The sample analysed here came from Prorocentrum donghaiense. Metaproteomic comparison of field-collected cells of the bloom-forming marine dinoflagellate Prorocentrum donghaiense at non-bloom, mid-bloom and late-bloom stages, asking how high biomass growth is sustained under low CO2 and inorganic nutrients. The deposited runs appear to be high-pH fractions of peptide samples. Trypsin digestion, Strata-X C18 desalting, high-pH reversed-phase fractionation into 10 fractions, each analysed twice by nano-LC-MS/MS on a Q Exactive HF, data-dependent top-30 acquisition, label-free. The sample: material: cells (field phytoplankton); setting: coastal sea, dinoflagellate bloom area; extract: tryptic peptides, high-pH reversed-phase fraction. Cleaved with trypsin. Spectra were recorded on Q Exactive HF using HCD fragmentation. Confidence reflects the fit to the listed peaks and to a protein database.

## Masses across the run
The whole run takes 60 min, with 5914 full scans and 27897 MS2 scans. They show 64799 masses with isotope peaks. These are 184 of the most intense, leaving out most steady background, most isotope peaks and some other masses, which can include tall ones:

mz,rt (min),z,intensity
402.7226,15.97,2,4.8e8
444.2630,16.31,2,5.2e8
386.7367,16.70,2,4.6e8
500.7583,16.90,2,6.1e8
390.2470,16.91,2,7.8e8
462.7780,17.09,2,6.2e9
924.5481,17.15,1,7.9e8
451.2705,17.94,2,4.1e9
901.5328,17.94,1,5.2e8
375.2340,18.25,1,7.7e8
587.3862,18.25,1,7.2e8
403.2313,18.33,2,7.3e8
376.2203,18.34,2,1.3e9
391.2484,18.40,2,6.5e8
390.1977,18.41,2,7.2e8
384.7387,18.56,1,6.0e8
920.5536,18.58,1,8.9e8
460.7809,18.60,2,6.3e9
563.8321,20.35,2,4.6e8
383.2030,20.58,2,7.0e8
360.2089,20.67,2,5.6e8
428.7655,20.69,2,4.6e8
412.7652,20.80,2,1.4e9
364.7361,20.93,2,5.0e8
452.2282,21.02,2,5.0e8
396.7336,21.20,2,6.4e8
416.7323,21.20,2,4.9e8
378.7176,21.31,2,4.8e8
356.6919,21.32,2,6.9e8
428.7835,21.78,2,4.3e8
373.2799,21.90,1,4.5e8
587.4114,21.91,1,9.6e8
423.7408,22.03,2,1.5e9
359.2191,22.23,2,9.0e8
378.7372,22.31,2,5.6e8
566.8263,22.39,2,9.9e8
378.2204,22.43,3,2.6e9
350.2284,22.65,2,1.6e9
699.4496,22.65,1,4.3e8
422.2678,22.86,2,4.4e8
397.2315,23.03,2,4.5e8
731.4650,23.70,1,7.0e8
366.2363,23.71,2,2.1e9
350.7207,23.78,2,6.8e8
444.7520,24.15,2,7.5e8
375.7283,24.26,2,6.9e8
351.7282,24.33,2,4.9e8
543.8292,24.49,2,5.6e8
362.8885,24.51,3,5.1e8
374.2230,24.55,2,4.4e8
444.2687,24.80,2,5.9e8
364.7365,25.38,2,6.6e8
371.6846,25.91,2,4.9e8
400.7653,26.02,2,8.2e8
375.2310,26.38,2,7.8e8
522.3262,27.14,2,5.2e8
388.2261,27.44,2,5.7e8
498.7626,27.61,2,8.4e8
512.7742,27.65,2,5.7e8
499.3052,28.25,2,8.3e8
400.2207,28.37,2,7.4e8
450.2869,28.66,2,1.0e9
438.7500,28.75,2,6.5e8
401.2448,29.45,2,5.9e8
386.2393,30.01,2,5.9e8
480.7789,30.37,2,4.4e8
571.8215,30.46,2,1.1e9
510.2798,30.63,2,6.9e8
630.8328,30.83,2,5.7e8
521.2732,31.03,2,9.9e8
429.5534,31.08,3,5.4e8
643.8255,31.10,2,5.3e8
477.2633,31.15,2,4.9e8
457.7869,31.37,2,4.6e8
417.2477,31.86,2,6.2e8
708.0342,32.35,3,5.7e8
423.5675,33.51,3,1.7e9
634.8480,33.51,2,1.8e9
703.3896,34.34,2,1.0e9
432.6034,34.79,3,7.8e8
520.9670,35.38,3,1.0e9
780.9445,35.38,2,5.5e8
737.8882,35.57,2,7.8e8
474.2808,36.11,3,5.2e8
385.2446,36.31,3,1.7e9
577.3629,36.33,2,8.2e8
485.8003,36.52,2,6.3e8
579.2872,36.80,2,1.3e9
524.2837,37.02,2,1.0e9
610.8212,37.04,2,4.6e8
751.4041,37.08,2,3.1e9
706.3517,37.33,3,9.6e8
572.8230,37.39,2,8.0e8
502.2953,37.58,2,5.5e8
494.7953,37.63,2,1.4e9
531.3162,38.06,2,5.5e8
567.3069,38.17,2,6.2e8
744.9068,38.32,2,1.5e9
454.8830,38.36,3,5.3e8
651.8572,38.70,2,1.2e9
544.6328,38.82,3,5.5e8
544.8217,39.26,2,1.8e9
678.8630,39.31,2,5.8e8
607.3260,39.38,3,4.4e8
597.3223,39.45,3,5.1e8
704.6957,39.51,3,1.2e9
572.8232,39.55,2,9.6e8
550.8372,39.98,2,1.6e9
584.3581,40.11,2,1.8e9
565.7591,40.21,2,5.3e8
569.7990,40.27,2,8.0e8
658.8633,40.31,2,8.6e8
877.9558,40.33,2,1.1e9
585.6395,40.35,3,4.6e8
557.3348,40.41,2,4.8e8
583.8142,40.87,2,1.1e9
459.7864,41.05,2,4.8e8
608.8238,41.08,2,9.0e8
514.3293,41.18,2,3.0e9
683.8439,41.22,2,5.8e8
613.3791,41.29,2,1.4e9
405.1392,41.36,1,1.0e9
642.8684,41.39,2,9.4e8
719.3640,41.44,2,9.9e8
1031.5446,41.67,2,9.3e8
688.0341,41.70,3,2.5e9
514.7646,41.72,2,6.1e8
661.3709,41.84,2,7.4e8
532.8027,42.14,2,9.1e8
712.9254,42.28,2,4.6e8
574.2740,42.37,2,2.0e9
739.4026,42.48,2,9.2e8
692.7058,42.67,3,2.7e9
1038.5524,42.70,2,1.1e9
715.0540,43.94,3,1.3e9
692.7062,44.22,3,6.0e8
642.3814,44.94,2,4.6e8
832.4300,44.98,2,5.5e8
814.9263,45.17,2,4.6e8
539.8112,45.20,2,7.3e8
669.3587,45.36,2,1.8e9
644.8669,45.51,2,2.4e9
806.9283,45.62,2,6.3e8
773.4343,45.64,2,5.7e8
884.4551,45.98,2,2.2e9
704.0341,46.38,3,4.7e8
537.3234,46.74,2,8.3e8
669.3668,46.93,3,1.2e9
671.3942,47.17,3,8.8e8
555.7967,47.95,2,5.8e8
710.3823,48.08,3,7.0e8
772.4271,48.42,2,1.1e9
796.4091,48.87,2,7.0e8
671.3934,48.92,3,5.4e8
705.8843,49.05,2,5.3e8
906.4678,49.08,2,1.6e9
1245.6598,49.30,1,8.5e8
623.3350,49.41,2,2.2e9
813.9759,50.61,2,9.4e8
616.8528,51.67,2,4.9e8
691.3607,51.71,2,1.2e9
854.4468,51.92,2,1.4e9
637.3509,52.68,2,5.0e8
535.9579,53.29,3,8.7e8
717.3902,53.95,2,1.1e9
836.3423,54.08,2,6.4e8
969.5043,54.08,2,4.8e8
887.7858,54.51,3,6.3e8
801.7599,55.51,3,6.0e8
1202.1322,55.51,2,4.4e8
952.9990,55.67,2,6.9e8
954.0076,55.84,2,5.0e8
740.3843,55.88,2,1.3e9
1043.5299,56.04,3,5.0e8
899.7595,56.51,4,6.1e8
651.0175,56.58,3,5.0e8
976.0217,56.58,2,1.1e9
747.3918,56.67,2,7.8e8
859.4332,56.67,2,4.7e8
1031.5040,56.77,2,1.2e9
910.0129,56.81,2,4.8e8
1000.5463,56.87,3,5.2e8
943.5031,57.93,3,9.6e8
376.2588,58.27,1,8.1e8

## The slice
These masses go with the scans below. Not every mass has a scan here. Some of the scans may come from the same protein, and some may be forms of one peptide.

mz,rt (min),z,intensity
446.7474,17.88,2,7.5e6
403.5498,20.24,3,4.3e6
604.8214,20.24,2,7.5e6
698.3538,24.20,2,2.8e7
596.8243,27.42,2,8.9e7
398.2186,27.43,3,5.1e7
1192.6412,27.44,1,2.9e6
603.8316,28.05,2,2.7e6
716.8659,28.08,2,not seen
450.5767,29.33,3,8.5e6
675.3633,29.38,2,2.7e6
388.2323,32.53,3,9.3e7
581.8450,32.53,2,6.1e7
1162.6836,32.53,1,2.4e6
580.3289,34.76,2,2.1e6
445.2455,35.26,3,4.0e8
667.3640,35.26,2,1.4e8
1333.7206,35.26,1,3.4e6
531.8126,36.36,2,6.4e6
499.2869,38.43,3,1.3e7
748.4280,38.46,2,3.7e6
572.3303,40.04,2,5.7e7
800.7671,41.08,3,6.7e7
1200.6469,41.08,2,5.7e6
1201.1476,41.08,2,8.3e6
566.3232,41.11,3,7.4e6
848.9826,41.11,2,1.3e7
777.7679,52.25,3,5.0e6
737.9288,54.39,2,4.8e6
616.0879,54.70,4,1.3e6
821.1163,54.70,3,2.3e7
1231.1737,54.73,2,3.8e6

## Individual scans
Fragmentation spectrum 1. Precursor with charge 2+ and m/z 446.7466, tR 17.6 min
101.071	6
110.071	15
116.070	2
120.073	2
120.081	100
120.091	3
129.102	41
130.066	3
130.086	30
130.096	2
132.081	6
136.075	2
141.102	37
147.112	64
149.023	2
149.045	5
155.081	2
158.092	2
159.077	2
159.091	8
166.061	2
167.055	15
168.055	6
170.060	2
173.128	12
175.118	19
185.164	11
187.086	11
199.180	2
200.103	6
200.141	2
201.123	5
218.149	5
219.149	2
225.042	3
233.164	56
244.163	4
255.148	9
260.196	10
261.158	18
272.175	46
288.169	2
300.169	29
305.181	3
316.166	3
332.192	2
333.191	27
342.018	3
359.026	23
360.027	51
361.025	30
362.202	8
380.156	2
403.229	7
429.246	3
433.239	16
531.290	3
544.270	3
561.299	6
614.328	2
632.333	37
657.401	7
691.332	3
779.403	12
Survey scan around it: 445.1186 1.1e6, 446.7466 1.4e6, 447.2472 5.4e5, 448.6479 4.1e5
Fragment annotation:
y(1) +K: 147.112
y(2) +N: 261.158
y(3) +A: 332.192
y(4) +A: 403.229
y(6) +AG: 531.290
y(8) +TF: 779.403
b(3) +ITF: 362.202
b(4) +A: 433.239
b(6) +GA: 561.299
b(7) +A: 632.333
y(1)-H2O: 129.102
y(1)-NH3: 130.086
b(7)-H2O: 614.328
int AGA: 200.103
immonium F: 120.081
Sequences that fit:
#1 ITFAGAANK (confidence 0.60)
#2 IFTAGAANK (confidence 0.35)
The peaks leave doubt about the order of one residue pair.
From: DNA (cytosine-5-)-methyltransferase (PCOR1329_LOCUS60904, A0ABN9VU44, Prorocentrum cordatum), if the peptide is right

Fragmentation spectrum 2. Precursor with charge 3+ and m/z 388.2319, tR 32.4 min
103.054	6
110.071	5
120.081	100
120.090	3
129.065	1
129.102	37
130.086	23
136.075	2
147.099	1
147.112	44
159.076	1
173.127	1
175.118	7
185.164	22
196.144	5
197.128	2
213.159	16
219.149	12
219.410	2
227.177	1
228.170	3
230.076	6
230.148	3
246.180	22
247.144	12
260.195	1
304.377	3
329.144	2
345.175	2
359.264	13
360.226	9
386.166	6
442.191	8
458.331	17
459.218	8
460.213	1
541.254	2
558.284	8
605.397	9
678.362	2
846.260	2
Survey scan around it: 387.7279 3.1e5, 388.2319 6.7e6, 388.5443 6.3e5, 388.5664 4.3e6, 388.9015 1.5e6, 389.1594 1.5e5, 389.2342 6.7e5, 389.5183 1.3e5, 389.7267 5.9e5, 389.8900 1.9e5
Fragment annotation:
y(1) +K: 147.112
y(2) +V: 246.180
y(3) +L: 359.264
y(4) +V: 458.331
y(5) +F: 605.397
b(2) +TK: 230.148
b(3) +D: 345.175
b(4) +N: 459.218
b(5) +V: 558.284
y(1)-H2O: 129.102
y(1)-NH3: 130.086
y(2)-H2O: 228.170
b(4)-NH3: 442.191
b(5)-NH3: 541.254
int VL-CO: 185.164
int VL: 213.159
int VF-CO: 219.149
int DN: 230.076
int VF: 247.144
int DNV: 329.144
int FVL: 360.226
immonium F: 120.081
Sequences that fit:
#1 TKDNVFVLVK (confidence 0.99)
From: Band 7 domain-containing protein (PCOR1329_LOCUS4176, A0ABN9PR64, Prorocentrum cordatum)

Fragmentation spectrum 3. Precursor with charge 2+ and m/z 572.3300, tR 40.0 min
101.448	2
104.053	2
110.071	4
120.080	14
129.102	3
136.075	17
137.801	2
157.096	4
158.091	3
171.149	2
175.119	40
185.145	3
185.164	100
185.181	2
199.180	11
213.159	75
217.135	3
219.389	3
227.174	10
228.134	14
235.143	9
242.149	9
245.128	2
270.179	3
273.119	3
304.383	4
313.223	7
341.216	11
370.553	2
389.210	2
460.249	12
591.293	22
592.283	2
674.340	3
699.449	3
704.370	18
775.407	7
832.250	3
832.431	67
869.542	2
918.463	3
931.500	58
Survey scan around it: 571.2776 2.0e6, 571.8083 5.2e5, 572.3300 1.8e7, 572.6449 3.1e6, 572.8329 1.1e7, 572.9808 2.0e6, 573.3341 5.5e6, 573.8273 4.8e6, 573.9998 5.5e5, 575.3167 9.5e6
Fragment annotation:
y(1) +R: 175.119
y(3) +VD: 389.210
y(4) +A: 460.249
y(5) +M: 591.293
y(6) +L: 704.370
y(7) +A: 775.407
y(8) +G: 832.431
y(9) +V: 931.500
b(2) +VL: 213.159
y(1)-NH3: 158.091
y(2)-NH3: 273.119
a(2): 185.164
int VG-CO: 129.102
int VG: 157.096
int VGA: 228.134
int GAL: 242.149
int LVG: 270.179
int LVGA: 341.216
immonium M: 104.053
Sequences that fit:
#1 VLVGALMAVDR (confidence 0.99)
From: Sm protein B (PCOR1329_LOCUS43777, A0ABN9TZ84, Prorocentrum cordatum)

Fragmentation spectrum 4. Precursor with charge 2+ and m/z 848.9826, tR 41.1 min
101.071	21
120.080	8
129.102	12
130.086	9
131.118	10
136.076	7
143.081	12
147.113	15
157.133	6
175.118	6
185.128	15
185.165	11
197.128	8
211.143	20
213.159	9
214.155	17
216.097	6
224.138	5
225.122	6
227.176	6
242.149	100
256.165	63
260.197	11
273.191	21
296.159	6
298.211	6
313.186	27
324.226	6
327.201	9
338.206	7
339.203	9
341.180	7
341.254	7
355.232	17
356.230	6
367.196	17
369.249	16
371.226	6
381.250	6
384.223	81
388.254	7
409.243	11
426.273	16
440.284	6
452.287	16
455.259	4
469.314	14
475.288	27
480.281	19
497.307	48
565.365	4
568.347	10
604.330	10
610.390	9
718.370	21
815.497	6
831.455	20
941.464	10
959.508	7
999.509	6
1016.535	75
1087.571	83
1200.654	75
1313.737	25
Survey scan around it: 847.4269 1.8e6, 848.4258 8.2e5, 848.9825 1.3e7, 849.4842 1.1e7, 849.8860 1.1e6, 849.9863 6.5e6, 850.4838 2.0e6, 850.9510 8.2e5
Fragment annotation:
y(1) +K: 147.113
y(2) +I: 260.197
y(3) +Q: 388.254
y(4) +S: 475.288
y(5) +E: 604.330
y(6) +N: 718.370
y(7) +L: 831.455
y(8) +Q: 959.508
y(9) +G: 1016.535
y(10) +A: 1087.571
y(11) +I: 1200.654
y(12) +I: 1313.737
b(2) +AA: 143.081
b(3) +L: 256.165
b(4) +Q: 384.223
b(5) +I: 497.307
b(6) +I: 610.390
y(1)-H2O: 129.102
y(1)-NH3: 130.086
y(3)-NH3: 371.226
y(9)-NH3: 999.509
b(4)-NH3: 367.196
b(5)-NH3: 480.281
a(4): 356.230
a(5): 469.314
int AL-CO: 157.133
int AL: 185.128
int LQ-CO: 214.155
int SQ: 216.097
int II: 227.176
int LQ: 242.149
int IIA: 298.211
int ALQ: 313.186
int LQI: 355.232
int ALQI: 426.273
immonium Q: 101.071
Sequences that fit:
#1 AALQIIAGQLNESQIK (confidence 0.99)
From: Calmodulin (PCOR1329_LOCUS17204, A0ABN9R383, Prorocentrum cordatum)

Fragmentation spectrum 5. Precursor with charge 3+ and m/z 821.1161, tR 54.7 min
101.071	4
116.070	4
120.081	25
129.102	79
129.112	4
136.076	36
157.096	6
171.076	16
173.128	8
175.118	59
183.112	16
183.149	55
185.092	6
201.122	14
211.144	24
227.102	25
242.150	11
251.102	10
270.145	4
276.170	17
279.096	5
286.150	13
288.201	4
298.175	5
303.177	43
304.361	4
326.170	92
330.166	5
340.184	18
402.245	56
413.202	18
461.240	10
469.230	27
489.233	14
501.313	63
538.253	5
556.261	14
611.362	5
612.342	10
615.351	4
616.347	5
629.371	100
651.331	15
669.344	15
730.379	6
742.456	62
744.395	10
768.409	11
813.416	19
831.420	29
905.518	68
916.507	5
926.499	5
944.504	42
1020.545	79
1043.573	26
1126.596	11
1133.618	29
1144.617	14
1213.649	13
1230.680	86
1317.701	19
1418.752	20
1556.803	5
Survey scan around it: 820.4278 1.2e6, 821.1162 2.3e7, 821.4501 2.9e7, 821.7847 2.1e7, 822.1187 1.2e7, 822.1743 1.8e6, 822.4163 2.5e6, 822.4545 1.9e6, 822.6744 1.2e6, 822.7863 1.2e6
Fragment annotation:
y(1) +R: 175.118
y(2) +Q: 303.177
y(3) +V: 402.245
y(4) +V: 501.313
y(5) +Q: 629.371
y(6) +L: 742.456
y(7) +Y: 905.518
y(8) +D: 1020.545
y(9) +L: 1133.618
y(10) +P: 1230.680
y(11) +S: 1317.701
y(12) +T: 1418.752
b(2) +KF: 276.170
b(5) +PEL: 615.351
b(6) +E: 744.395
b(7) +S: 831.420
b(8) +I: 944.504
b(9) +V: 1043.573
b(10) +T: 1144.617
b(14): 1556.803
y(2)-NH3: 286.150
y(5)-NH3: 612.342
b(7)-H2O: 813.416
b(8)-H2O: 926.499
b(11)-H2O: 1213.649
a(8): 916.507
int SP-CO: 157.096
int SI-CO: 173.128
int SI-H2O: 183.112
int PL-CO: 183.149
int SP: 185.092
int SI: 201.122
int PL: 211.144
int PE: 227.102
int LQ: 242.150
int DY-CO: 251.102
int DY: 279.096
int SPL: 298.175
int PLD: 326.170
int LES: 330.166
int PEL: 340.184
int SPLD: 413.202
int PELE: 469.230
int PLDY: 489.233
int PELES: 556.261
int PELESI: 669.344
int PLDYLQ: 730.379
immonium Q: 101.071
immonium F: 120.081
immonium R: 129.112
immonium Y: 136.076
Sequences that fit:
#1 KFPELESIVTSPLDYLQVVQR (confidence 0.99)
From: Nop domain-containing protein (PCOR1329_LOCUS63086, A0ABN9W513, Prorocentrum cordatum)

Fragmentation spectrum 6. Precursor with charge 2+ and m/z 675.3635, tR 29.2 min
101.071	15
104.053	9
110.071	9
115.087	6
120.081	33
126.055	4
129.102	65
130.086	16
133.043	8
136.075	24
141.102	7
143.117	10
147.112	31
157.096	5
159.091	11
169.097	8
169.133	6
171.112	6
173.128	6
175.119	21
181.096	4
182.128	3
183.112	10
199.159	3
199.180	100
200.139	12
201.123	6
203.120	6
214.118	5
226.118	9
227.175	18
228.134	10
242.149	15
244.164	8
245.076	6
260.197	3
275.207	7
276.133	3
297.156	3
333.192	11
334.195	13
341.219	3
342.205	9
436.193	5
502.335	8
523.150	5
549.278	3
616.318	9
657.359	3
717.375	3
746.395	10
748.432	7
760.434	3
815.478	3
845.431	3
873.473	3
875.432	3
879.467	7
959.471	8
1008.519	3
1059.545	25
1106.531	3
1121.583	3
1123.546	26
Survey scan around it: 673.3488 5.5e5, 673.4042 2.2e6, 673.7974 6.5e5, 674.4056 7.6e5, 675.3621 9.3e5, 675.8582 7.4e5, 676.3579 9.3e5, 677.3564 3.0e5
Fragment annotation:
y(1) +K: 147.112
y(2) +K: 275.207
y(4) +NL: 502.335
y(6) +M[Oxidation]V: 748.432
y(7) +M: 879.467
y(8) +E: 1008.519
y(9) +D: 1123.546
b(2) +LI: 227.175
b(3) +D: 342.205
y(1)-H2O: 129.102
y(1)-NH3: 130.086
y(7)-CH4SO: 815.478
y(9)-CH4SO: 1059.545
y(9)-NH3: 1106.531
a(2): 199.180
int DEMM[Oxidation]: 523.150
immonium M: 104.053
Sequences that fit:
#1 LIDEMM[Oxidation]VNLKK (confidence 0.90)
#2 LIDEM[Oxidation]MVNLKK (confidence 0.05)
The peaks do not settle the modification site.
From: Uncharacterized protein (PCOR1329_LOCUS78431, A0ABN9XSH0, Prorocentrum cordatum)

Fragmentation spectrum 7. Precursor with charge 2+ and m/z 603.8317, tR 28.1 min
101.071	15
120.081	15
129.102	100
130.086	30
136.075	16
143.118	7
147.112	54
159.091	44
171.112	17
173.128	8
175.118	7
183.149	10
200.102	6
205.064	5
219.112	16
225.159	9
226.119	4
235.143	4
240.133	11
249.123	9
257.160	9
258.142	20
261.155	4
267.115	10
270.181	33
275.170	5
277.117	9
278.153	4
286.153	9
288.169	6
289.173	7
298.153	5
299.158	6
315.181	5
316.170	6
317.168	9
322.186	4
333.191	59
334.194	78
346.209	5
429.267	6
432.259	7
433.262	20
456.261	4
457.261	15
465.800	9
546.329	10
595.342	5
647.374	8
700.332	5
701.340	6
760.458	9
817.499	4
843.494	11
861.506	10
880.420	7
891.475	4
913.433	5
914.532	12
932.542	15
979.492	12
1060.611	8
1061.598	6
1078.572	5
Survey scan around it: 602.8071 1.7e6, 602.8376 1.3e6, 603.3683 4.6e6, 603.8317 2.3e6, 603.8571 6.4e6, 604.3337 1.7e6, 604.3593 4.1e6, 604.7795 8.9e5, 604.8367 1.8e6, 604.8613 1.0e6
Fragment annotation: nothing assigned
Sequences that fit: no peptide assigned

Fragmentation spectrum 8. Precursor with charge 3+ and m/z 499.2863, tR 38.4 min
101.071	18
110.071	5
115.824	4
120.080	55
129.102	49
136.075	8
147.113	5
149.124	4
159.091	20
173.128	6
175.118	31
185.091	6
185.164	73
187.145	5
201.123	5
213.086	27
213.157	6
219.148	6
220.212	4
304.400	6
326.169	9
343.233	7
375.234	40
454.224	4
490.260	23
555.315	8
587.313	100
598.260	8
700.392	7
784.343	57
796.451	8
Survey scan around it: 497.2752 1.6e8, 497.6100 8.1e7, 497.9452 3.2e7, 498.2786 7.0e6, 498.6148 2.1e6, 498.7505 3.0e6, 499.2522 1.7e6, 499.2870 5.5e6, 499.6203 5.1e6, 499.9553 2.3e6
Fragment annotation:
y(1) +R: 175.118
y(3) +VT: 375.234
y(4) +D: 490.260
y(5) +P: 587.313
y(6) +I: 700.392
b(3) +TKL: 343.233
b(5) +PD: 555.315
b(7) +LQ: 796.451
int LPD: 326.169
immonium Q: 101.071
Sequences that fit:
#1 TKLPDLQIPDVTR (confidence 0.99)
From: Large ribosomal subunit protein uL11 C-terminal domain-containing protein (PCOR1329_LOCUS31391, A0ABN9SPP0, Prorocentrum cordatum)

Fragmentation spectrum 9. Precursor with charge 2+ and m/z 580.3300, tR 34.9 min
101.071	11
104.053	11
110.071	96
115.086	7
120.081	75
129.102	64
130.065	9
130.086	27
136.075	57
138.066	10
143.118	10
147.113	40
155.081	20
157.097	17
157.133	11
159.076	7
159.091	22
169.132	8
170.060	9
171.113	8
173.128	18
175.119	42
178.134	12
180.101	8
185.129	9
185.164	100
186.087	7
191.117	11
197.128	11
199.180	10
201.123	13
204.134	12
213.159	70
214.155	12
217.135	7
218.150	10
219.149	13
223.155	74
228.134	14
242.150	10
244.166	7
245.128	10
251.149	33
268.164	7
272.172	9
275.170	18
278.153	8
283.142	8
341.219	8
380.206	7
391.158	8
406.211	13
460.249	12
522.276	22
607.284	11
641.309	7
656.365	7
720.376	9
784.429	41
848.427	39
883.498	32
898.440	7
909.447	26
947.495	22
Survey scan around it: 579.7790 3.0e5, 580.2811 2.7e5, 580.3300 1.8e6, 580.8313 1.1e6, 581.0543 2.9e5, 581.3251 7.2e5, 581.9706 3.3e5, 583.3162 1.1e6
Relative to scan 3, the neutral mass is about 16.00 Da heavier. The peaks in common include that scan's b(2), y(1) and y(4). Moved by the same mass: scan 3's y(5) to 607.284, y(8) to 848.427, y(9) to 947.495.
Fragment annotation:
y(1) +R: 175.119
y(4) +AVD: 460.249
y(5) +M[Oxidation]: 607.284
y(8) +GAL: 848.427
y(9) +V: 947.495
b(2) +VL: 213.159
y(8)-CH4SO: 784.429
y(9)-CH4SO: 883.498
y(10)-NH3++: 522.276
a(2): 185.164
int VGA: 228.134
int GAL: 242.150
int LVGA: 341.219
immonium M: 104.053
Sequences that fit:
#1 VLVGALM[Oxidation]AVDR (confidence 0.99)
From: Sm protein B (PCOR1329_LOCUS43777, A0ABN9TZ84, Prorocentrum cordatum)

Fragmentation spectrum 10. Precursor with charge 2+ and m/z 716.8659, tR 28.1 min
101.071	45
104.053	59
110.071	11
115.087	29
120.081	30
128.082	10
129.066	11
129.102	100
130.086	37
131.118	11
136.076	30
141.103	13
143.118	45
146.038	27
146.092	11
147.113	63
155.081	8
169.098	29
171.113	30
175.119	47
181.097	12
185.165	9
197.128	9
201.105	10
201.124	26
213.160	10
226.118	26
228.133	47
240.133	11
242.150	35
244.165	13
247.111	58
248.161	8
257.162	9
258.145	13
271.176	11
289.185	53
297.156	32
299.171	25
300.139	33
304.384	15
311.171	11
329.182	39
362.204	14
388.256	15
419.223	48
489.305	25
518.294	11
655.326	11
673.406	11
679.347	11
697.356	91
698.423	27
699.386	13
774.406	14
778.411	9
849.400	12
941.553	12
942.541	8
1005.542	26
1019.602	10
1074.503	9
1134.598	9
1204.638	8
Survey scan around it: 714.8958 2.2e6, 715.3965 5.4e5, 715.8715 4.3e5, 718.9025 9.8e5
Fragment annotation:
y(1) +K: 147.113
y(3) +SQ: 362.204
y(4) +G: 419.223
y(5) +V: 518.294
y(7) +M[Oxidation]L: 778.411
y(9) +NI: 1005.542
y(11) +AQ: 1204.638
b(3) +MPA: 300.139
b(6) +QNI: 655.326
y(1)-H2O: 129.102
y(1)-NH3: 130.086
y(2)-H2O: 257.162
y(2)-NH3: 258.145
a(2): 201.105
int PAQ: 297.156
immonium Q: 101.071
immonium M: 104.053
Sequences that fit:
#1 MPAQNIM[Oxidation]LVGSQK (confidence 0.99)
From: Nop domain-containing protein (PCOR1329_LOCUS63086, A0ABN9W513, Prorocentrum cordatum)

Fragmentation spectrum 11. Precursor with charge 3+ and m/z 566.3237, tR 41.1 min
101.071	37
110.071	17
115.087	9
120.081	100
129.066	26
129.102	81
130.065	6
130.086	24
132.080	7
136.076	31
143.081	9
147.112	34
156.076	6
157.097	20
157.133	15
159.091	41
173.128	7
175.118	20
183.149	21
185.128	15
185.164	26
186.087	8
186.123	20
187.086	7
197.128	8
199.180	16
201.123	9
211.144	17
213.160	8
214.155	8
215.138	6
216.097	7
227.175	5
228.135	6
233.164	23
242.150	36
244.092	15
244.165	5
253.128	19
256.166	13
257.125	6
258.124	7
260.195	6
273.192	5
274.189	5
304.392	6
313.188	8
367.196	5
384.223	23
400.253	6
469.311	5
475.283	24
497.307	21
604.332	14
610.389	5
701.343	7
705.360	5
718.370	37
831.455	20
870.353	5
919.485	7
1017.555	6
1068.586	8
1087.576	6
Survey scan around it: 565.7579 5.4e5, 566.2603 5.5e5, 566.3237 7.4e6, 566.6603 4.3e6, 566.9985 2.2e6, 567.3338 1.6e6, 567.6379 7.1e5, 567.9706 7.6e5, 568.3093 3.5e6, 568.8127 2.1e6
Same neutral mass as scan 4, in a different charge state and at about the same time. The peaks in common include scan 4's b(6), y(1), y(2), y(4), y(5), y(6), y(7) and y(10).
Fragment annotation:
y(1) +K: 147.112
y(2) +I: 260.195
y(4) +SQ: 475.283
y(5) +E: 604.332
y(6) +N: 718.370
y(7) +L: 831.455
y(10) +AGQ: 1087.576
b(2) +AA: 143.081
b(3) +L: 256.166
b(4) +Q: 384.223
b(5) +I: 497.307
b(6) +I: 610.389
y(1)-H2O: 129.102
y(1)-NH3: 130.086
y(6)-NH3: 701.343
b(4)-NH3: 367.196
a(2): 115.087
a(5): 469.311
int IAG: 242.150
int AGQ: 257.125
int ALQ: 313.188
immonium Q: 101.071
Sequences that fit:
#1 AALQIIAGQLNESQIK (confidence 0.99)
From: Calmodulin (PCOR1329_LOCUS17204, A0ABN9R383, Prorocentrum cordatum)

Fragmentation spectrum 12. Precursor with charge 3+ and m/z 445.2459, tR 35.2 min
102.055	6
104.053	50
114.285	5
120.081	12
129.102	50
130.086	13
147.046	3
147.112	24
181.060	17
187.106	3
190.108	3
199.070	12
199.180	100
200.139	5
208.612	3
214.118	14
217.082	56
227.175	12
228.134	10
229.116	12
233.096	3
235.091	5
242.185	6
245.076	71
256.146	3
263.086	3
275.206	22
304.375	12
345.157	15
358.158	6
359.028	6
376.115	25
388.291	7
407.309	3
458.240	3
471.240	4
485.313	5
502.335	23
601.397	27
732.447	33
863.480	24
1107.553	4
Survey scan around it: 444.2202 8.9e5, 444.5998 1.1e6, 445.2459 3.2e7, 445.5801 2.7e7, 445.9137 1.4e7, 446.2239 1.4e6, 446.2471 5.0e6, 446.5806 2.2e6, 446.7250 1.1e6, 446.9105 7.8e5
Compared with scan 6, this peptide measures about 16.00 Da lighter. The peaks in common include that scan's b(2), y(1), y(2) and y(4). Shifted by that mass: that scan's y(6) to 732.447, y(7) to 863.480, y(9) to 1107.553.
Fragment annotation:
y(1) +K: 147.112
y(2) +K: 275.206
y(3) +L: 388.291
y(4) +N: 502.335
y(5) +V: 601.397
y(6) +M: 732.447
y(7) +M: 863.480
y(9) +DE: 1107.553
b(2) +LI: 227.175
b(4) +DE: 471.240
y(1)-H2O: 129.102
y(1)-NH3: 130.086
y(4)-NH3: 485.313
a(2): 199.180
int NL-CO: 200.139
int VN: 214.118
int DE-CO: 217.082
int NL: 228.134
int ID: 229.116
int MM-CO: 235.091
int LK: 242.185
int DE: 245.076
int MM: 263.086
int MVN: 345.157
int IDE: 358.158
int DEM: 376.115
int MVNL: 458.240
immonium E: 102.055
immonium M: 104.053
Sequences that fit:
#1 LIDEMMVNLKK (confidence 0.99)
From: Uncharacterized protein (PCOR1329_LOCUS78431, A0ABN9XSH0, Prorocentrum cordatum)

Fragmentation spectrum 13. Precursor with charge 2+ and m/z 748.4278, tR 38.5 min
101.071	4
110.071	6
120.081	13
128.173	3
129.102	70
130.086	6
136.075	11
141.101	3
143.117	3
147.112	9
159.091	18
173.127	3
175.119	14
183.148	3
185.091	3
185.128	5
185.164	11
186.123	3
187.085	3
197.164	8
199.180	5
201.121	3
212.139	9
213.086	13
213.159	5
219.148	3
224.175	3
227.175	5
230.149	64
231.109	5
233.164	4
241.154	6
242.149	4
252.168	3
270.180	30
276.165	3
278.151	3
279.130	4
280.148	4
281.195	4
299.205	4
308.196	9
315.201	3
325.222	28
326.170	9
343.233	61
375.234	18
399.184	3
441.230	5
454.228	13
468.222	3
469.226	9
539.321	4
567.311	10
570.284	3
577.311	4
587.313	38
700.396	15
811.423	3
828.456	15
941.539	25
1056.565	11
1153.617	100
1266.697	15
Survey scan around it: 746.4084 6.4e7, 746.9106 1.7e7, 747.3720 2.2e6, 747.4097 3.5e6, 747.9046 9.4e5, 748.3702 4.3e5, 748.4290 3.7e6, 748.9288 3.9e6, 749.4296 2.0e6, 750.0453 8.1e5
The same neutral mass as scan 8, in a different charge state and at about the same time. Shared peaks include scan 8's b(3), y(1), y(3), y(5) and y(6).
Fragment annotation:
y(1) +R: 175.119
y(2) +T: 276.165
y(3) +V: 375.234
y(5) +PD: 587.313
y(6) +I: 700.396
y(7) +Q: 828.456
y(8) +L: 941.539
y(9) +D: 1056.565
y(10) +P: 1153.617
y(10)++: 577.311
y(11) +L: 1266.697
b(2) +TK: 230.149
b(3) +L: 343.233
y(5)-NH3: 570.284
y(7)-NH3: 811.423
b(2)-H2O: 212.139
b(3)-H2O: 325.222
int VT-CO: 173.127
int PD-CO: 185.091
int VT: 201.121
int PD: 213.086
int LQ: 242.149
int LPD: 326.170
int PDLQ: 454.228
int PDLQI: 567.311
immonium Q: 101.071
Sequences that fit:
#1 TKLPDLQIPDVTR (confidence 0.99)
From: Large ribosomal subunit protein uL11 C-terminal domain-containing protein (PCOR1329_LOCUS31391, A0ABN9SPP0, Prorocentrum cordatum)

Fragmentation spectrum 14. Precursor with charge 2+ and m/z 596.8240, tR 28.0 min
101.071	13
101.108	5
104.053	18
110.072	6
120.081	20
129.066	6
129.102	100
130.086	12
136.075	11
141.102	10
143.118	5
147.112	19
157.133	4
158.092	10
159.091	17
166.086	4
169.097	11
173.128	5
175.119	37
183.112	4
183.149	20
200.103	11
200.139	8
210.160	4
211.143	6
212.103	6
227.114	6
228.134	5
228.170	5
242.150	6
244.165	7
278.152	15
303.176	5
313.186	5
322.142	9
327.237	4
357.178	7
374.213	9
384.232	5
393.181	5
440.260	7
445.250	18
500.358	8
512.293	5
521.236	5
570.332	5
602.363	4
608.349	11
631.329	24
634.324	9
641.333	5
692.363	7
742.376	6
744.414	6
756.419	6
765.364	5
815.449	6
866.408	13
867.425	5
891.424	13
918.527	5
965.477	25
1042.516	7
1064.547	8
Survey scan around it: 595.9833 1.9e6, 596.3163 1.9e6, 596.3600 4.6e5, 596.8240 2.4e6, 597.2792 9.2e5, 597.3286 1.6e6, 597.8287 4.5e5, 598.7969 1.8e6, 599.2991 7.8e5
Fragment annotation:
y(1) +K: 147.112
y(2) +M: 278.152
y(3) +D: 393.181
y(4) +Q: 521.236
y(5) +L: 634.324
y(6) +M: 765.364
y(7) +T: 866.408
y(8) +V: 965.477
y(9) +V: 1064.547
b(2) +KV: 228.170
b(3) +V: 327.237
y(1)-H2O: 129.102
y(1)-NH3: 130.086
b(2)-H2O: 210.160
b(2)-NH3: 211.143
a(1): 101.108
int LQD: 357.178
int VTML: 445.250
immonium Q: 101.071
immonium M: 104.053
Sequences that fit:
#1 KVVTMLQDMK (confidence 0.99)
From: Uncharacterized protein (PCOR1329_LOCUS78431, A0ABN9XSH0, Prorocentrum cordatum)

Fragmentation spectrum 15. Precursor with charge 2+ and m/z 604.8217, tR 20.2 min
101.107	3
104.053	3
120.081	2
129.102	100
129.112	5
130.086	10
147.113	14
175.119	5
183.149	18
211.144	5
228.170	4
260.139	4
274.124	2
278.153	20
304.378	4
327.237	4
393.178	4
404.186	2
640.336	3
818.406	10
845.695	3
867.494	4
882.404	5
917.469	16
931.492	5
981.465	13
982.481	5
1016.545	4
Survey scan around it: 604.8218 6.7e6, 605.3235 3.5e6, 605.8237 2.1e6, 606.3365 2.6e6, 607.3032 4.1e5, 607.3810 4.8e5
Against scan 14, the neutral mass is about 16.00 Da heavier. Recurring here: that scan's b(2), b(3), y(1), y(2) and y(3). Shifted by that mass: that scan's y(7) to 882.404, y(8) to 981.465.
Fragment annotation:
y(1) +K: 147.113
y(2) +M: 278.153
y(3) +D: 393.178
y(7): 882.404
y(8) +V: 981.465
b(2) +KV: 228.170
b(3) +V: 327.237
b(8): 931.492
y(1)-H2O: 129.102
y(1)-NH3: 130.086
y(7)-CH4SO: 818.406
y(8)-CH4SO: 917.469
y(9)-CH4SO: 1016.545
b(2)-NH3: 211.144
b(8)-CH4SO: 867.494
a(1): 101.107
immonium M: 104.053
Sequences that fit:
#1 KVVTM[Oxidation]LQDMK (confidence 0.99)
From: Uncharacterized protein (PCOR1329_LOCUS78431, A0ABN9XSH0, Prorocentrum cordatum)

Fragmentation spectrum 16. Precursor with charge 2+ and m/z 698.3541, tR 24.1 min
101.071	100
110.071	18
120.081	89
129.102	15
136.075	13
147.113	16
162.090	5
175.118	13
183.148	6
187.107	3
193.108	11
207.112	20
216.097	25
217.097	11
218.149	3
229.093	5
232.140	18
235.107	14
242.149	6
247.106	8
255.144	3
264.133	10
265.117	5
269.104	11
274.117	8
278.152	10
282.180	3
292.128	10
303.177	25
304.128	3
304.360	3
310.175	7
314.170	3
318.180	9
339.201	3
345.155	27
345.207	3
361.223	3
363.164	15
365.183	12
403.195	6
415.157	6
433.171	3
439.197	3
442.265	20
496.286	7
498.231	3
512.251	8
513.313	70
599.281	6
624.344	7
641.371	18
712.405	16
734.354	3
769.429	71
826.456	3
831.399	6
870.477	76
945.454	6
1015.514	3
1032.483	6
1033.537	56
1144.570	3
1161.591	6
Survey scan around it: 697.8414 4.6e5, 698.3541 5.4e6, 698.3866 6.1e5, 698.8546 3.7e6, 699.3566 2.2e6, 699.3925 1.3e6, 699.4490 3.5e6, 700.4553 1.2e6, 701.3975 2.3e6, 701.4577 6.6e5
Fragment annotation: nothing assigned
Sequences that fit: unassigned

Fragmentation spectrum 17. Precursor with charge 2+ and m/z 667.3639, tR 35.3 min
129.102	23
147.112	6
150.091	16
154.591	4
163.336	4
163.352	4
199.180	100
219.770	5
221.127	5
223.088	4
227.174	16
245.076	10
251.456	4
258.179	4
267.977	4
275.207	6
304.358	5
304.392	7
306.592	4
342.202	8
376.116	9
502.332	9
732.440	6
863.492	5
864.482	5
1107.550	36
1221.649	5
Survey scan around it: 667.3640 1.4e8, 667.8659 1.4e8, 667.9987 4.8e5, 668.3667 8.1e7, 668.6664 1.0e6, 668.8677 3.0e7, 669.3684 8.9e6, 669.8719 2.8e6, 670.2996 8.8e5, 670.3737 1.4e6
The same neutral mass as scan 12, in a different charge state and at about the same time. Recurring here: scan 12's b(2), y(1), y(2), y(4), y(6), y(7) and y(9).
Fragment annotation:
y(1) +K: 147.112
y(2) +K: 275.207
y(4) +NL: 502.332
y(6) +MV: 732.440
y(7) +M: 863.492
y(9) +DE: 1107.550
b(2) +LI: 227.174
b(3) +D: 342.202
y(1)-H2O: 129.102
y(2)-NH3: 258.179
a(2): 199.180
int DE: 245.076
int DEM: 376.116
Sequences that fit:
#1 LIDEMMVNLKK (confidence 0.99)
From: Uncharacterized protein (PCOR1329_LOCUS78431, A0ABN9XSH0, Prorocentrum cordatum)

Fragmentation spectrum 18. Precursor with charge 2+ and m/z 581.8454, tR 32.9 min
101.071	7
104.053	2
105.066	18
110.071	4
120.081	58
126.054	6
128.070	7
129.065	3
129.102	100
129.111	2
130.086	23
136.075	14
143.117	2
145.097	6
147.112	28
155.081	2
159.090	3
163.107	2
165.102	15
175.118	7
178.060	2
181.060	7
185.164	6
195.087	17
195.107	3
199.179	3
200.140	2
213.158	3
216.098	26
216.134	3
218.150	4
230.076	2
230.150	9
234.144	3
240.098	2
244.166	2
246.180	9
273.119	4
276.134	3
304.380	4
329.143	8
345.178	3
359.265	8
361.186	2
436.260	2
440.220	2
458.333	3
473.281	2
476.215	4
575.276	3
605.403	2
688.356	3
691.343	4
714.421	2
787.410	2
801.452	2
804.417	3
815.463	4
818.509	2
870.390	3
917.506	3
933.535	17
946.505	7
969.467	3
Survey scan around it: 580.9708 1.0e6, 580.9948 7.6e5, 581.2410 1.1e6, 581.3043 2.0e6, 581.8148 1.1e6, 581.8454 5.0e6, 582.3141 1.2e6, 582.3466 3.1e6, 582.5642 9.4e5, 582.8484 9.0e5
The same neutral mass as scan 2, in a different charge state. Recurring here: that scan's b(2), b(3), y(1), y(2), y(3), y(4) and y(5).
Fragment annotation:
y(1) +K: 147.112
y(2) +V: 246.180
y(3) +L: 359.265
y(4) +V: 458.333
y(5) +F: 605.403
y(7) +NV: 818.509
y(8) +D: 933.535
b(2) +TK: 230.150
b(3) +D: 345.178
b(7): 804.417
b(8) +L: 917.506
y(1)-H2O: 129.102
y(1)-NH3: 130.086
int DNV: 329.143
int NVF: 361.186
int DNVF: 476.215
immonium F: 120.081
Sequences that fit:
#1 TKDNVFVLVK (confidence 0.99)
From: Band 7 domain-containing protein (PCOR1329_LOCUS4176, A0ABN9PR64, Prorocentrum cordatum)

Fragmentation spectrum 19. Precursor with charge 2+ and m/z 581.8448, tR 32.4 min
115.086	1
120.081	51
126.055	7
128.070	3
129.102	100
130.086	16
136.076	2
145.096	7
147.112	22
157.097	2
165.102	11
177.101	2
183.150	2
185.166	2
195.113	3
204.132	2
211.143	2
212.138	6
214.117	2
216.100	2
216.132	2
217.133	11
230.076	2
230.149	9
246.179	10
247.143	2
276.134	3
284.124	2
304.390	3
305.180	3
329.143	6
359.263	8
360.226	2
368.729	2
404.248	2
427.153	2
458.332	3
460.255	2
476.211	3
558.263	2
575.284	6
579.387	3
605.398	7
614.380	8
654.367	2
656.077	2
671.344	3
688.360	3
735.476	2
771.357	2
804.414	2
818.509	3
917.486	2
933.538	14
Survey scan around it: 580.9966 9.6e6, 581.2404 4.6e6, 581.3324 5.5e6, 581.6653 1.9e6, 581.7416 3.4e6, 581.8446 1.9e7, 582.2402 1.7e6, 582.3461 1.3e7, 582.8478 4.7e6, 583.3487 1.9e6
Same neutral mass as scan 2, in a different charge state and at about the same time. Shared peaks include that scan's b(2), y(1), y(2), y(3), y(4) and y(5).
Fragment annotation:
y(1) +K: 147.112
y(2) +V: 246.179
y(3) +L: 359.263
y(4) +V: 458.332
y(5) +F: 605.398
y(7) +NV: 818.509
y(8) +D: 933.538
b(2) +TK: 230.149
b(7): 804.414
y(1)-H2O: 129.102
y(1)-NH3: 130.086
b(2)-H2O: 212.138
int DNV: 329.143
int FVL: 360.226
int NVFV: 460.255
int DNVF: 476.211
immonium F: 120.081
Sequences that fit:
#1 TKDNVFVLVK (confidence 0.99)
From: Band 7 domain-containing protein (PCOR1329_LOCUS4176, A0ABN9PR64, Prorocentrum cordatum)

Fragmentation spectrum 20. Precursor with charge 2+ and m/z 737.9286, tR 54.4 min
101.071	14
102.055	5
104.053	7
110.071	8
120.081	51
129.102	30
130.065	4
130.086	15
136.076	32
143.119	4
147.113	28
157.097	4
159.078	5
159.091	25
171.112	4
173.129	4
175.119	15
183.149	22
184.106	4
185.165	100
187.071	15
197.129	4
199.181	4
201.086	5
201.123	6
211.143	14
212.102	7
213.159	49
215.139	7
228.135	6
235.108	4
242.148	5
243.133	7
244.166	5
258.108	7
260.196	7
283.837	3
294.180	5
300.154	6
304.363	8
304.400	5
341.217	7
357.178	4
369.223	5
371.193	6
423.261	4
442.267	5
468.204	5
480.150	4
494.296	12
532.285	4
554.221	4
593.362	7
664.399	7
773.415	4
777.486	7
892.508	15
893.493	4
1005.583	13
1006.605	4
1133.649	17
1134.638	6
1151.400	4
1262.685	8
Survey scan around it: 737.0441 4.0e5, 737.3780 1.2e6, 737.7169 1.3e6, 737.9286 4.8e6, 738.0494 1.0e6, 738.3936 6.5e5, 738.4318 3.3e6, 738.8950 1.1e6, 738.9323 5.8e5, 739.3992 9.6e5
Fragment annotation:
y(1) +K: 147.113
y(2) +L: 260.196
y(3) +Y: 423.261
y(4) +A: 494.296
y(5) +V: 593.362
y(6) +A: 664.399
y(7) +L: 777.486
y(8) +D: 892.508
y(9) +L: 1005.583
y(11) +GA: 1133.649
y(12) +E: 1262.685
b(2) +VL: 213.159
y(1)-H2O: 129.102
y(1)-NH3: 130.086
a(2): 185.165
int AV-CO: 143.119
int AV: 171.112
int EG: 187.071
int LE-CO: 215.139
int AY: 235.108
int GAL: 242.148
int LE: 243.133
int EGA: 258.108
int LEG: 300.154
int GALD: 357.178
int LEGA: 371.193
immonium E: 102.055
immonium Y: 136.076
Sequences that fit:
#1 VLEGALDLAVAYLK (confidence 0.99)
From: Uncharacterized protein (PCOR1329_LOCUS21661, A0ABN9RLB9, Prorocentrum cordatum)

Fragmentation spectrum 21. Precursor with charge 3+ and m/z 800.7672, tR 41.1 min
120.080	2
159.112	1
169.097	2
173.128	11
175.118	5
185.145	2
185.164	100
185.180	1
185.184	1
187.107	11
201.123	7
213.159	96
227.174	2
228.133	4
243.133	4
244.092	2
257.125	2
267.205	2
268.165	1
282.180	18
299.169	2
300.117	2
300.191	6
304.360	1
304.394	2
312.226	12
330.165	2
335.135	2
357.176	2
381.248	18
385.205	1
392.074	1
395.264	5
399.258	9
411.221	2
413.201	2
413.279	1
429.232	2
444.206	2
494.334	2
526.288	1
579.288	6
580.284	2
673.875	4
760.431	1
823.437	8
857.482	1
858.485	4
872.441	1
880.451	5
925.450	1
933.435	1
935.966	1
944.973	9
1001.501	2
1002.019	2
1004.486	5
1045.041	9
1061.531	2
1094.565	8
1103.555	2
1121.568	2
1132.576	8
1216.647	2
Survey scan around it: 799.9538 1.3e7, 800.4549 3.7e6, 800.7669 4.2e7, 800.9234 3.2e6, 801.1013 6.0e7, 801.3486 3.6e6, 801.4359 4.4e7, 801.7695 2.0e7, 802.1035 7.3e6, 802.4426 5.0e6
Fragment annotation:
y(1) +R: 175.118
y(5): 579.288
y(12)++: 673.875
y(15)++ +PSD: 823.437
y(16)++ +N: 880.451
y(17)++ +E: 944.973
y(18)++ +I: 1001.501
y(19)++ +S: 1045.041
y(20)++ +V: 1094.565
b(2) +VI: 213.159
b(3) +V: 312.226
b(4) +S: 399.258
y(8)-NH3: 933.435
y(9)-NH3: 1004.486
y(10)-NH3: 1103.555
y(11)-NH3: 1216.647
y(17)-H2O++: 935.966
b(4)-H2O: 381.248
b(5)-H2O: 494.334
a(2): 185.164
int VS-CO: 159.112
int VS-H2O: 169.097
int SI-CO: 173.128
int VS: 187.107
int SI: 201.123
int II: 227.174
int IE: 243.133
int EN: 244.092
int IVS-H2O: 282.180
int PSD: 300.117
int IVS: 300.191
int SIE: 330.165
int IEN: 357.176
int PSDI: 413.201
int VSIE: 429.232
int SIEN: 444.206
int PSDII: 526.288
Sequences that fit:
#1 VIVSIENPSDIIVASQRPYGSR (confidence 0.90)
From: 40S ribosomal protein SA (PCOR1329_LOCUS70268, A0ABN9WW93, Prorocentrum cordatum)

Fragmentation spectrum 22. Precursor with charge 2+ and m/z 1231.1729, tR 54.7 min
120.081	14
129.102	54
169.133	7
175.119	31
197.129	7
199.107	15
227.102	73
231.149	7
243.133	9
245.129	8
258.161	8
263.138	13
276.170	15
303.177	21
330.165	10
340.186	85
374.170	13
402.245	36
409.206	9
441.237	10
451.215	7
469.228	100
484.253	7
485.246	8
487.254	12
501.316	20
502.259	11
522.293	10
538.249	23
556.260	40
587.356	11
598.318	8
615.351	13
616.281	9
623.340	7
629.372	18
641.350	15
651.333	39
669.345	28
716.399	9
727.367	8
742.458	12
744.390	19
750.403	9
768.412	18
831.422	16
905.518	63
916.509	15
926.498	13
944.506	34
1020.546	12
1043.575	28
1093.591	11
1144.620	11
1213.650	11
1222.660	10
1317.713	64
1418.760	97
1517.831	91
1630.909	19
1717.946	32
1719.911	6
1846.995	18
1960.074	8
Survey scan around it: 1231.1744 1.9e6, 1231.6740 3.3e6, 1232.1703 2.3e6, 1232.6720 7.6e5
The same neutral mass as scan 5, in a different charge state and at about the same time. The peaks in common include scan 5's y(3), y(4), y(5), y(6), y(7), y(8), y(11) and y(12).
Fragment annotation:
y(1) +R: 175.119
y(2) +Q: 303.177
y(3) +V: 402.245
y(4) +V: 501.316
y(5) +Q: 629.372
y(6) +L: 742.458
y(7) +Y: 905.518
y(8) +D: 1020.546
y(11) +SPL: 1317.713
y(12) +T: 1418.760
y(13) +V: 1517.831
y(14) +I: 1630.909
y(15) +S: 1717.946
y(16) +E: 1846.995
y(17) +L: 1960.074
y(19)++ +PE: 1093.591
b(2) +KF: 276.170
b(4) +PE: 502.259
b(5) +L: 615.351
b(6) +E: 744.390
b(7) +S: 831.422
b(8) +I: 944.506
b(9) +V: 1043.575
b(10) +T: 1144.620
b(2)-H2O: 258.161
b(4)-H2O: 484.253
b(5)-NH3: 598.318
b(6)-NH3: 727.367
b(8)-H2O: 926.498
b(11)-H2O: 1213.650
a(5): 587.356
a(6): 716.399
a(8): 916.509
precursor-NH3++: 1222.660
int PE-CO: 199.107
int PE: 227.102
int EL: 243.133
int FP: 245.129
int LES: 330.165
int PEL: 340.186
int FPE: 374.170
int PELE: 469.228
int FPEL: 487.254
int PELES: 556.260
int PELESI: 669.345
immonium F: 120.081
Sequences that fit:
#1 KFPELESIVTSPLDYLQVVQR (confidence 0.99)
From: Nop domain-containing protein (PCOR1329_LOCUS63086, A0ABN9W513, Prorocentrum cordatum)

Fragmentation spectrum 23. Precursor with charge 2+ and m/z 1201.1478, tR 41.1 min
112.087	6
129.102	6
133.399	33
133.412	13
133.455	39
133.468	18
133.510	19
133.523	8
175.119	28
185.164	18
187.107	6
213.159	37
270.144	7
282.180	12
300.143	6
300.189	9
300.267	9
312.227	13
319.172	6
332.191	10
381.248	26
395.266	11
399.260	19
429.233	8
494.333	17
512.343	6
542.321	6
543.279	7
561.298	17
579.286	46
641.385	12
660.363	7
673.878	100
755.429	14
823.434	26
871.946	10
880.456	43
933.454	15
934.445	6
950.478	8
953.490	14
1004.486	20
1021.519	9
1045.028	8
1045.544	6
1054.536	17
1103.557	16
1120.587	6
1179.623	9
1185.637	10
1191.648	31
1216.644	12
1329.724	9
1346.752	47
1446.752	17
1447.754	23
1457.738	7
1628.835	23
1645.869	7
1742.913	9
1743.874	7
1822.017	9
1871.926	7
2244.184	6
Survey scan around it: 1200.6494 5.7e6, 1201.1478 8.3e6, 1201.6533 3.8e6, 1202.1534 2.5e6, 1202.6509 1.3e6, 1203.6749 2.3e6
Fragment annotation:
y(1) +R: 175.119
y(3) +GS: 319.172
y(5) +PY: 579.286
y(8) +SQR: 950.478
y(9) +A: 1021.519
y(10) +V: 1120.587
y(12) +II: 1346.752
y(12)++: 673.878
y(15) +PSD: 1645.869
y(15)++: 823.434
y(16)++ +N: 880.456
y(19)++ +SIE: 1045.028
b(2) +VI: 213.159
b(3) +V: 312.227
b(4) +S: 399.260
b(5) +I: 512.343
b(6) +E: 641.385
b(7) +N: 755.429
b(10) +PSD: 1054.536
b(17): 1822.017
y(8)-NH3: 933.454
y(9)-NH3: 1004.486
y(10)-NH3: 1103.557
y(11)-NH3: 1216.644
y(12)-NH3: 1329.724
y(15)-NH3: 1628.835
y(16)-NH3++: 871.946
y(17)-NH3: 1871.926
b(4)-H2O: 381.248
b(5)-H2O: 494.333
a(2): 185.164
precursor-H2O++: 1191.648
int VS: 187.107
int IVS-H2O: 282.180
int IVS: 300.189
int VSIE: 429.233
immonium R-NH3: 112.087
Sequences that fit:
#1 VIVSIENPSDIIVASQRPYGSR selected as M+1 (confidence 0.99)
From: 40S ribosomal protein SA (PCOR1329_LOCUS70268, A0ABN9WW93, Prorocentrum cordatum)

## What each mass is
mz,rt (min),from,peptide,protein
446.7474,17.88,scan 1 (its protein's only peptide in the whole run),ITFAGAANK (uncertain),"DNA (cytosine-5-)-methyltransferase (A0ABN9VU44), if the peptide is right (rests on one peptide)"
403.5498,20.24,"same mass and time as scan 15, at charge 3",KVVTM[Oxidation]LQDMK,Uncharacterized protein (A0ABN9XSH0)
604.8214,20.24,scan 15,KVVTM[Oxidation]LQDMK,Uncharacterized protein (A0ABN9XSH0)
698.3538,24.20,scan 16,no label,-
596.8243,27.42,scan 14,KVVTMLQDMK,Uncharacterized protein (A0ABN9XSH0)
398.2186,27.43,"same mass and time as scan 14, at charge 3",KVVTMLQDMK,Uncharacterized protein (A0ABN9XSH0)
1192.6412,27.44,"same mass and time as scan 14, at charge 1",KVVTMLQDMK,Uncharacterized protein (A0ABN9XSH0)
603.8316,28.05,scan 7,no label,-
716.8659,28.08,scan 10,MPAQNIM[Oxidation]LVGSQK,Nop domain-containing protein (A0ABN9W513)
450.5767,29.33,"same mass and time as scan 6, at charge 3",LIDEMM[Oxidation]VNLKK (site uncertain),Uncharacterized protein (A0ABN9XSH0)
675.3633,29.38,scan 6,LIDEMM[Oxidation]VNLKK (site uncertain),Uncharacterized protein (A0ABN9XSH0)
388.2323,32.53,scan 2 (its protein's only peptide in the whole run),TKDNVFVLVK,Band 7 domain-containing protein (A0ABN9PR64) (rests on one peptide)
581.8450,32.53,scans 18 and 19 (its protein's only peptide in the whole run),TKDNVFVLVK,Band 7 domain-containing protein (A0ABN9PR64) (rests on one peptide)
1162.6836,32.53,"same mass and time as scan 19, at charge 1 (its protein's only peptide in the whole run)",TKDNVFVLVK,Band 7 domain-containing protein (A0ABN9PR64) (rests on one peptide)
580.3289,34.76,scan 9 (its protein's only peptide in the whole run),VLVGALM[Oxidation]AVDR,Sm protein B (A0ABN9TZ84) (rests on one peptide)
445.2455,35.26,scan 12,LIDEMMVNLKK,Uncharacterized protein (A0ABN9XSH0)
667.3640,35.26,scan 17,LIDEMMVNLKK,Uncharacterized protein (A0ABN9XSH0)
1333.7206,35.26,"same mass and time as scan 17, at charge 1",LIDEMMVNLKK,Uncharacterized protein (A0ABN9XSH0)
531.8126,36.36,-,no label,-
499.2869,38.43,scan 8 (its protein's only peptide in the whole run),TKLPDLQIPDVTR,Large ribosomal subunit protein uL11 C-terminal domain-containing protein (A0ABN9SPP0) (rests on one peptide)
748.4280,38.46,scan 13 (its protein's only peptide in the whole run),TKLPDLQIPDVTR,Large ribosomal subunit protein uL11 C-terminal domain-containing protein (A0ABN9SPP0) (rests on one peptide)
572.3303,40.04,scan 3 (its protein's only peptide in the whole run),VLVGALMAVDR,Sm protein B (A0ABN9TZ84) (rests on one peptide)
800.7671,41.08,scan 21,VIVSIENPSDIIVASQRPYGSR,40S ribosomal protein SA (A0ABN9WW93)
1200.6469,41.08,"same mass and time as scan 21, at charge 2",VIVSIENPSDIIVASQRPYGSR,40S ribosomal protein SA (A0ABN9WW93)
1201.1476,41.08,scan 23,VIVSIENPSDIIVASQRPYGSR selected as M+1,40S ribosomal protein SA (A0ABN9WW93)
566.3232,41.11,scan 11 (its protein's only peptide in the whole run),AALQIIAGQLNESQIK,Calmodulin (A0ABN9R383) (rests on one peptide)
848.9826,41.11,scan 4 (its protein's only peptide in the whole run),AALQIIAGQLNESQIK,Calmodulin (A0ABN9R383) (rests on one peptide)
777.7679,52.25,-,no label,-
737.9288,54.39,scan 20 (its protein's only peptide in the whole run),VLEGALDLAVAYLK,Uncharacterized protein (A0ABN9RLB9) (rests on one peptide)
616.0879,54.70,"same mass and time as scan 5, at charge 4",KFPELESIVTSPLDYLQVVQR,Nop domain-containing protein (A0ABN9W513)
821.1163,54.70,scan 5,KFPELESIVTSPLDYLQVVQR,Nop domain-containing protein (A0ABN9W513)
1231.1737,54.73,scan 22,KFPELESIVTSPLDYLQVVQR,Nop domain-containing protein (A0ABN9W513)

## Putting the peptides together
- Scans 5, 10 and 22: 2 peptides of Nop domain-containing protein (PCOR1329_LOCUS63086, A0ABN9W513, Prorocentrum cordatum). These scans cover residues 137-157 and 258-270 of its 499 residues.
- Scans 6, 12, 14, 15 and 17: 2 peptides of Uncharacterized protein (PCOR1329_LOCUS78431, A0ABN9XSH0, Prorocentrum cordatum). These scans cover residues 35-44 and 198-208 of its 358 residues.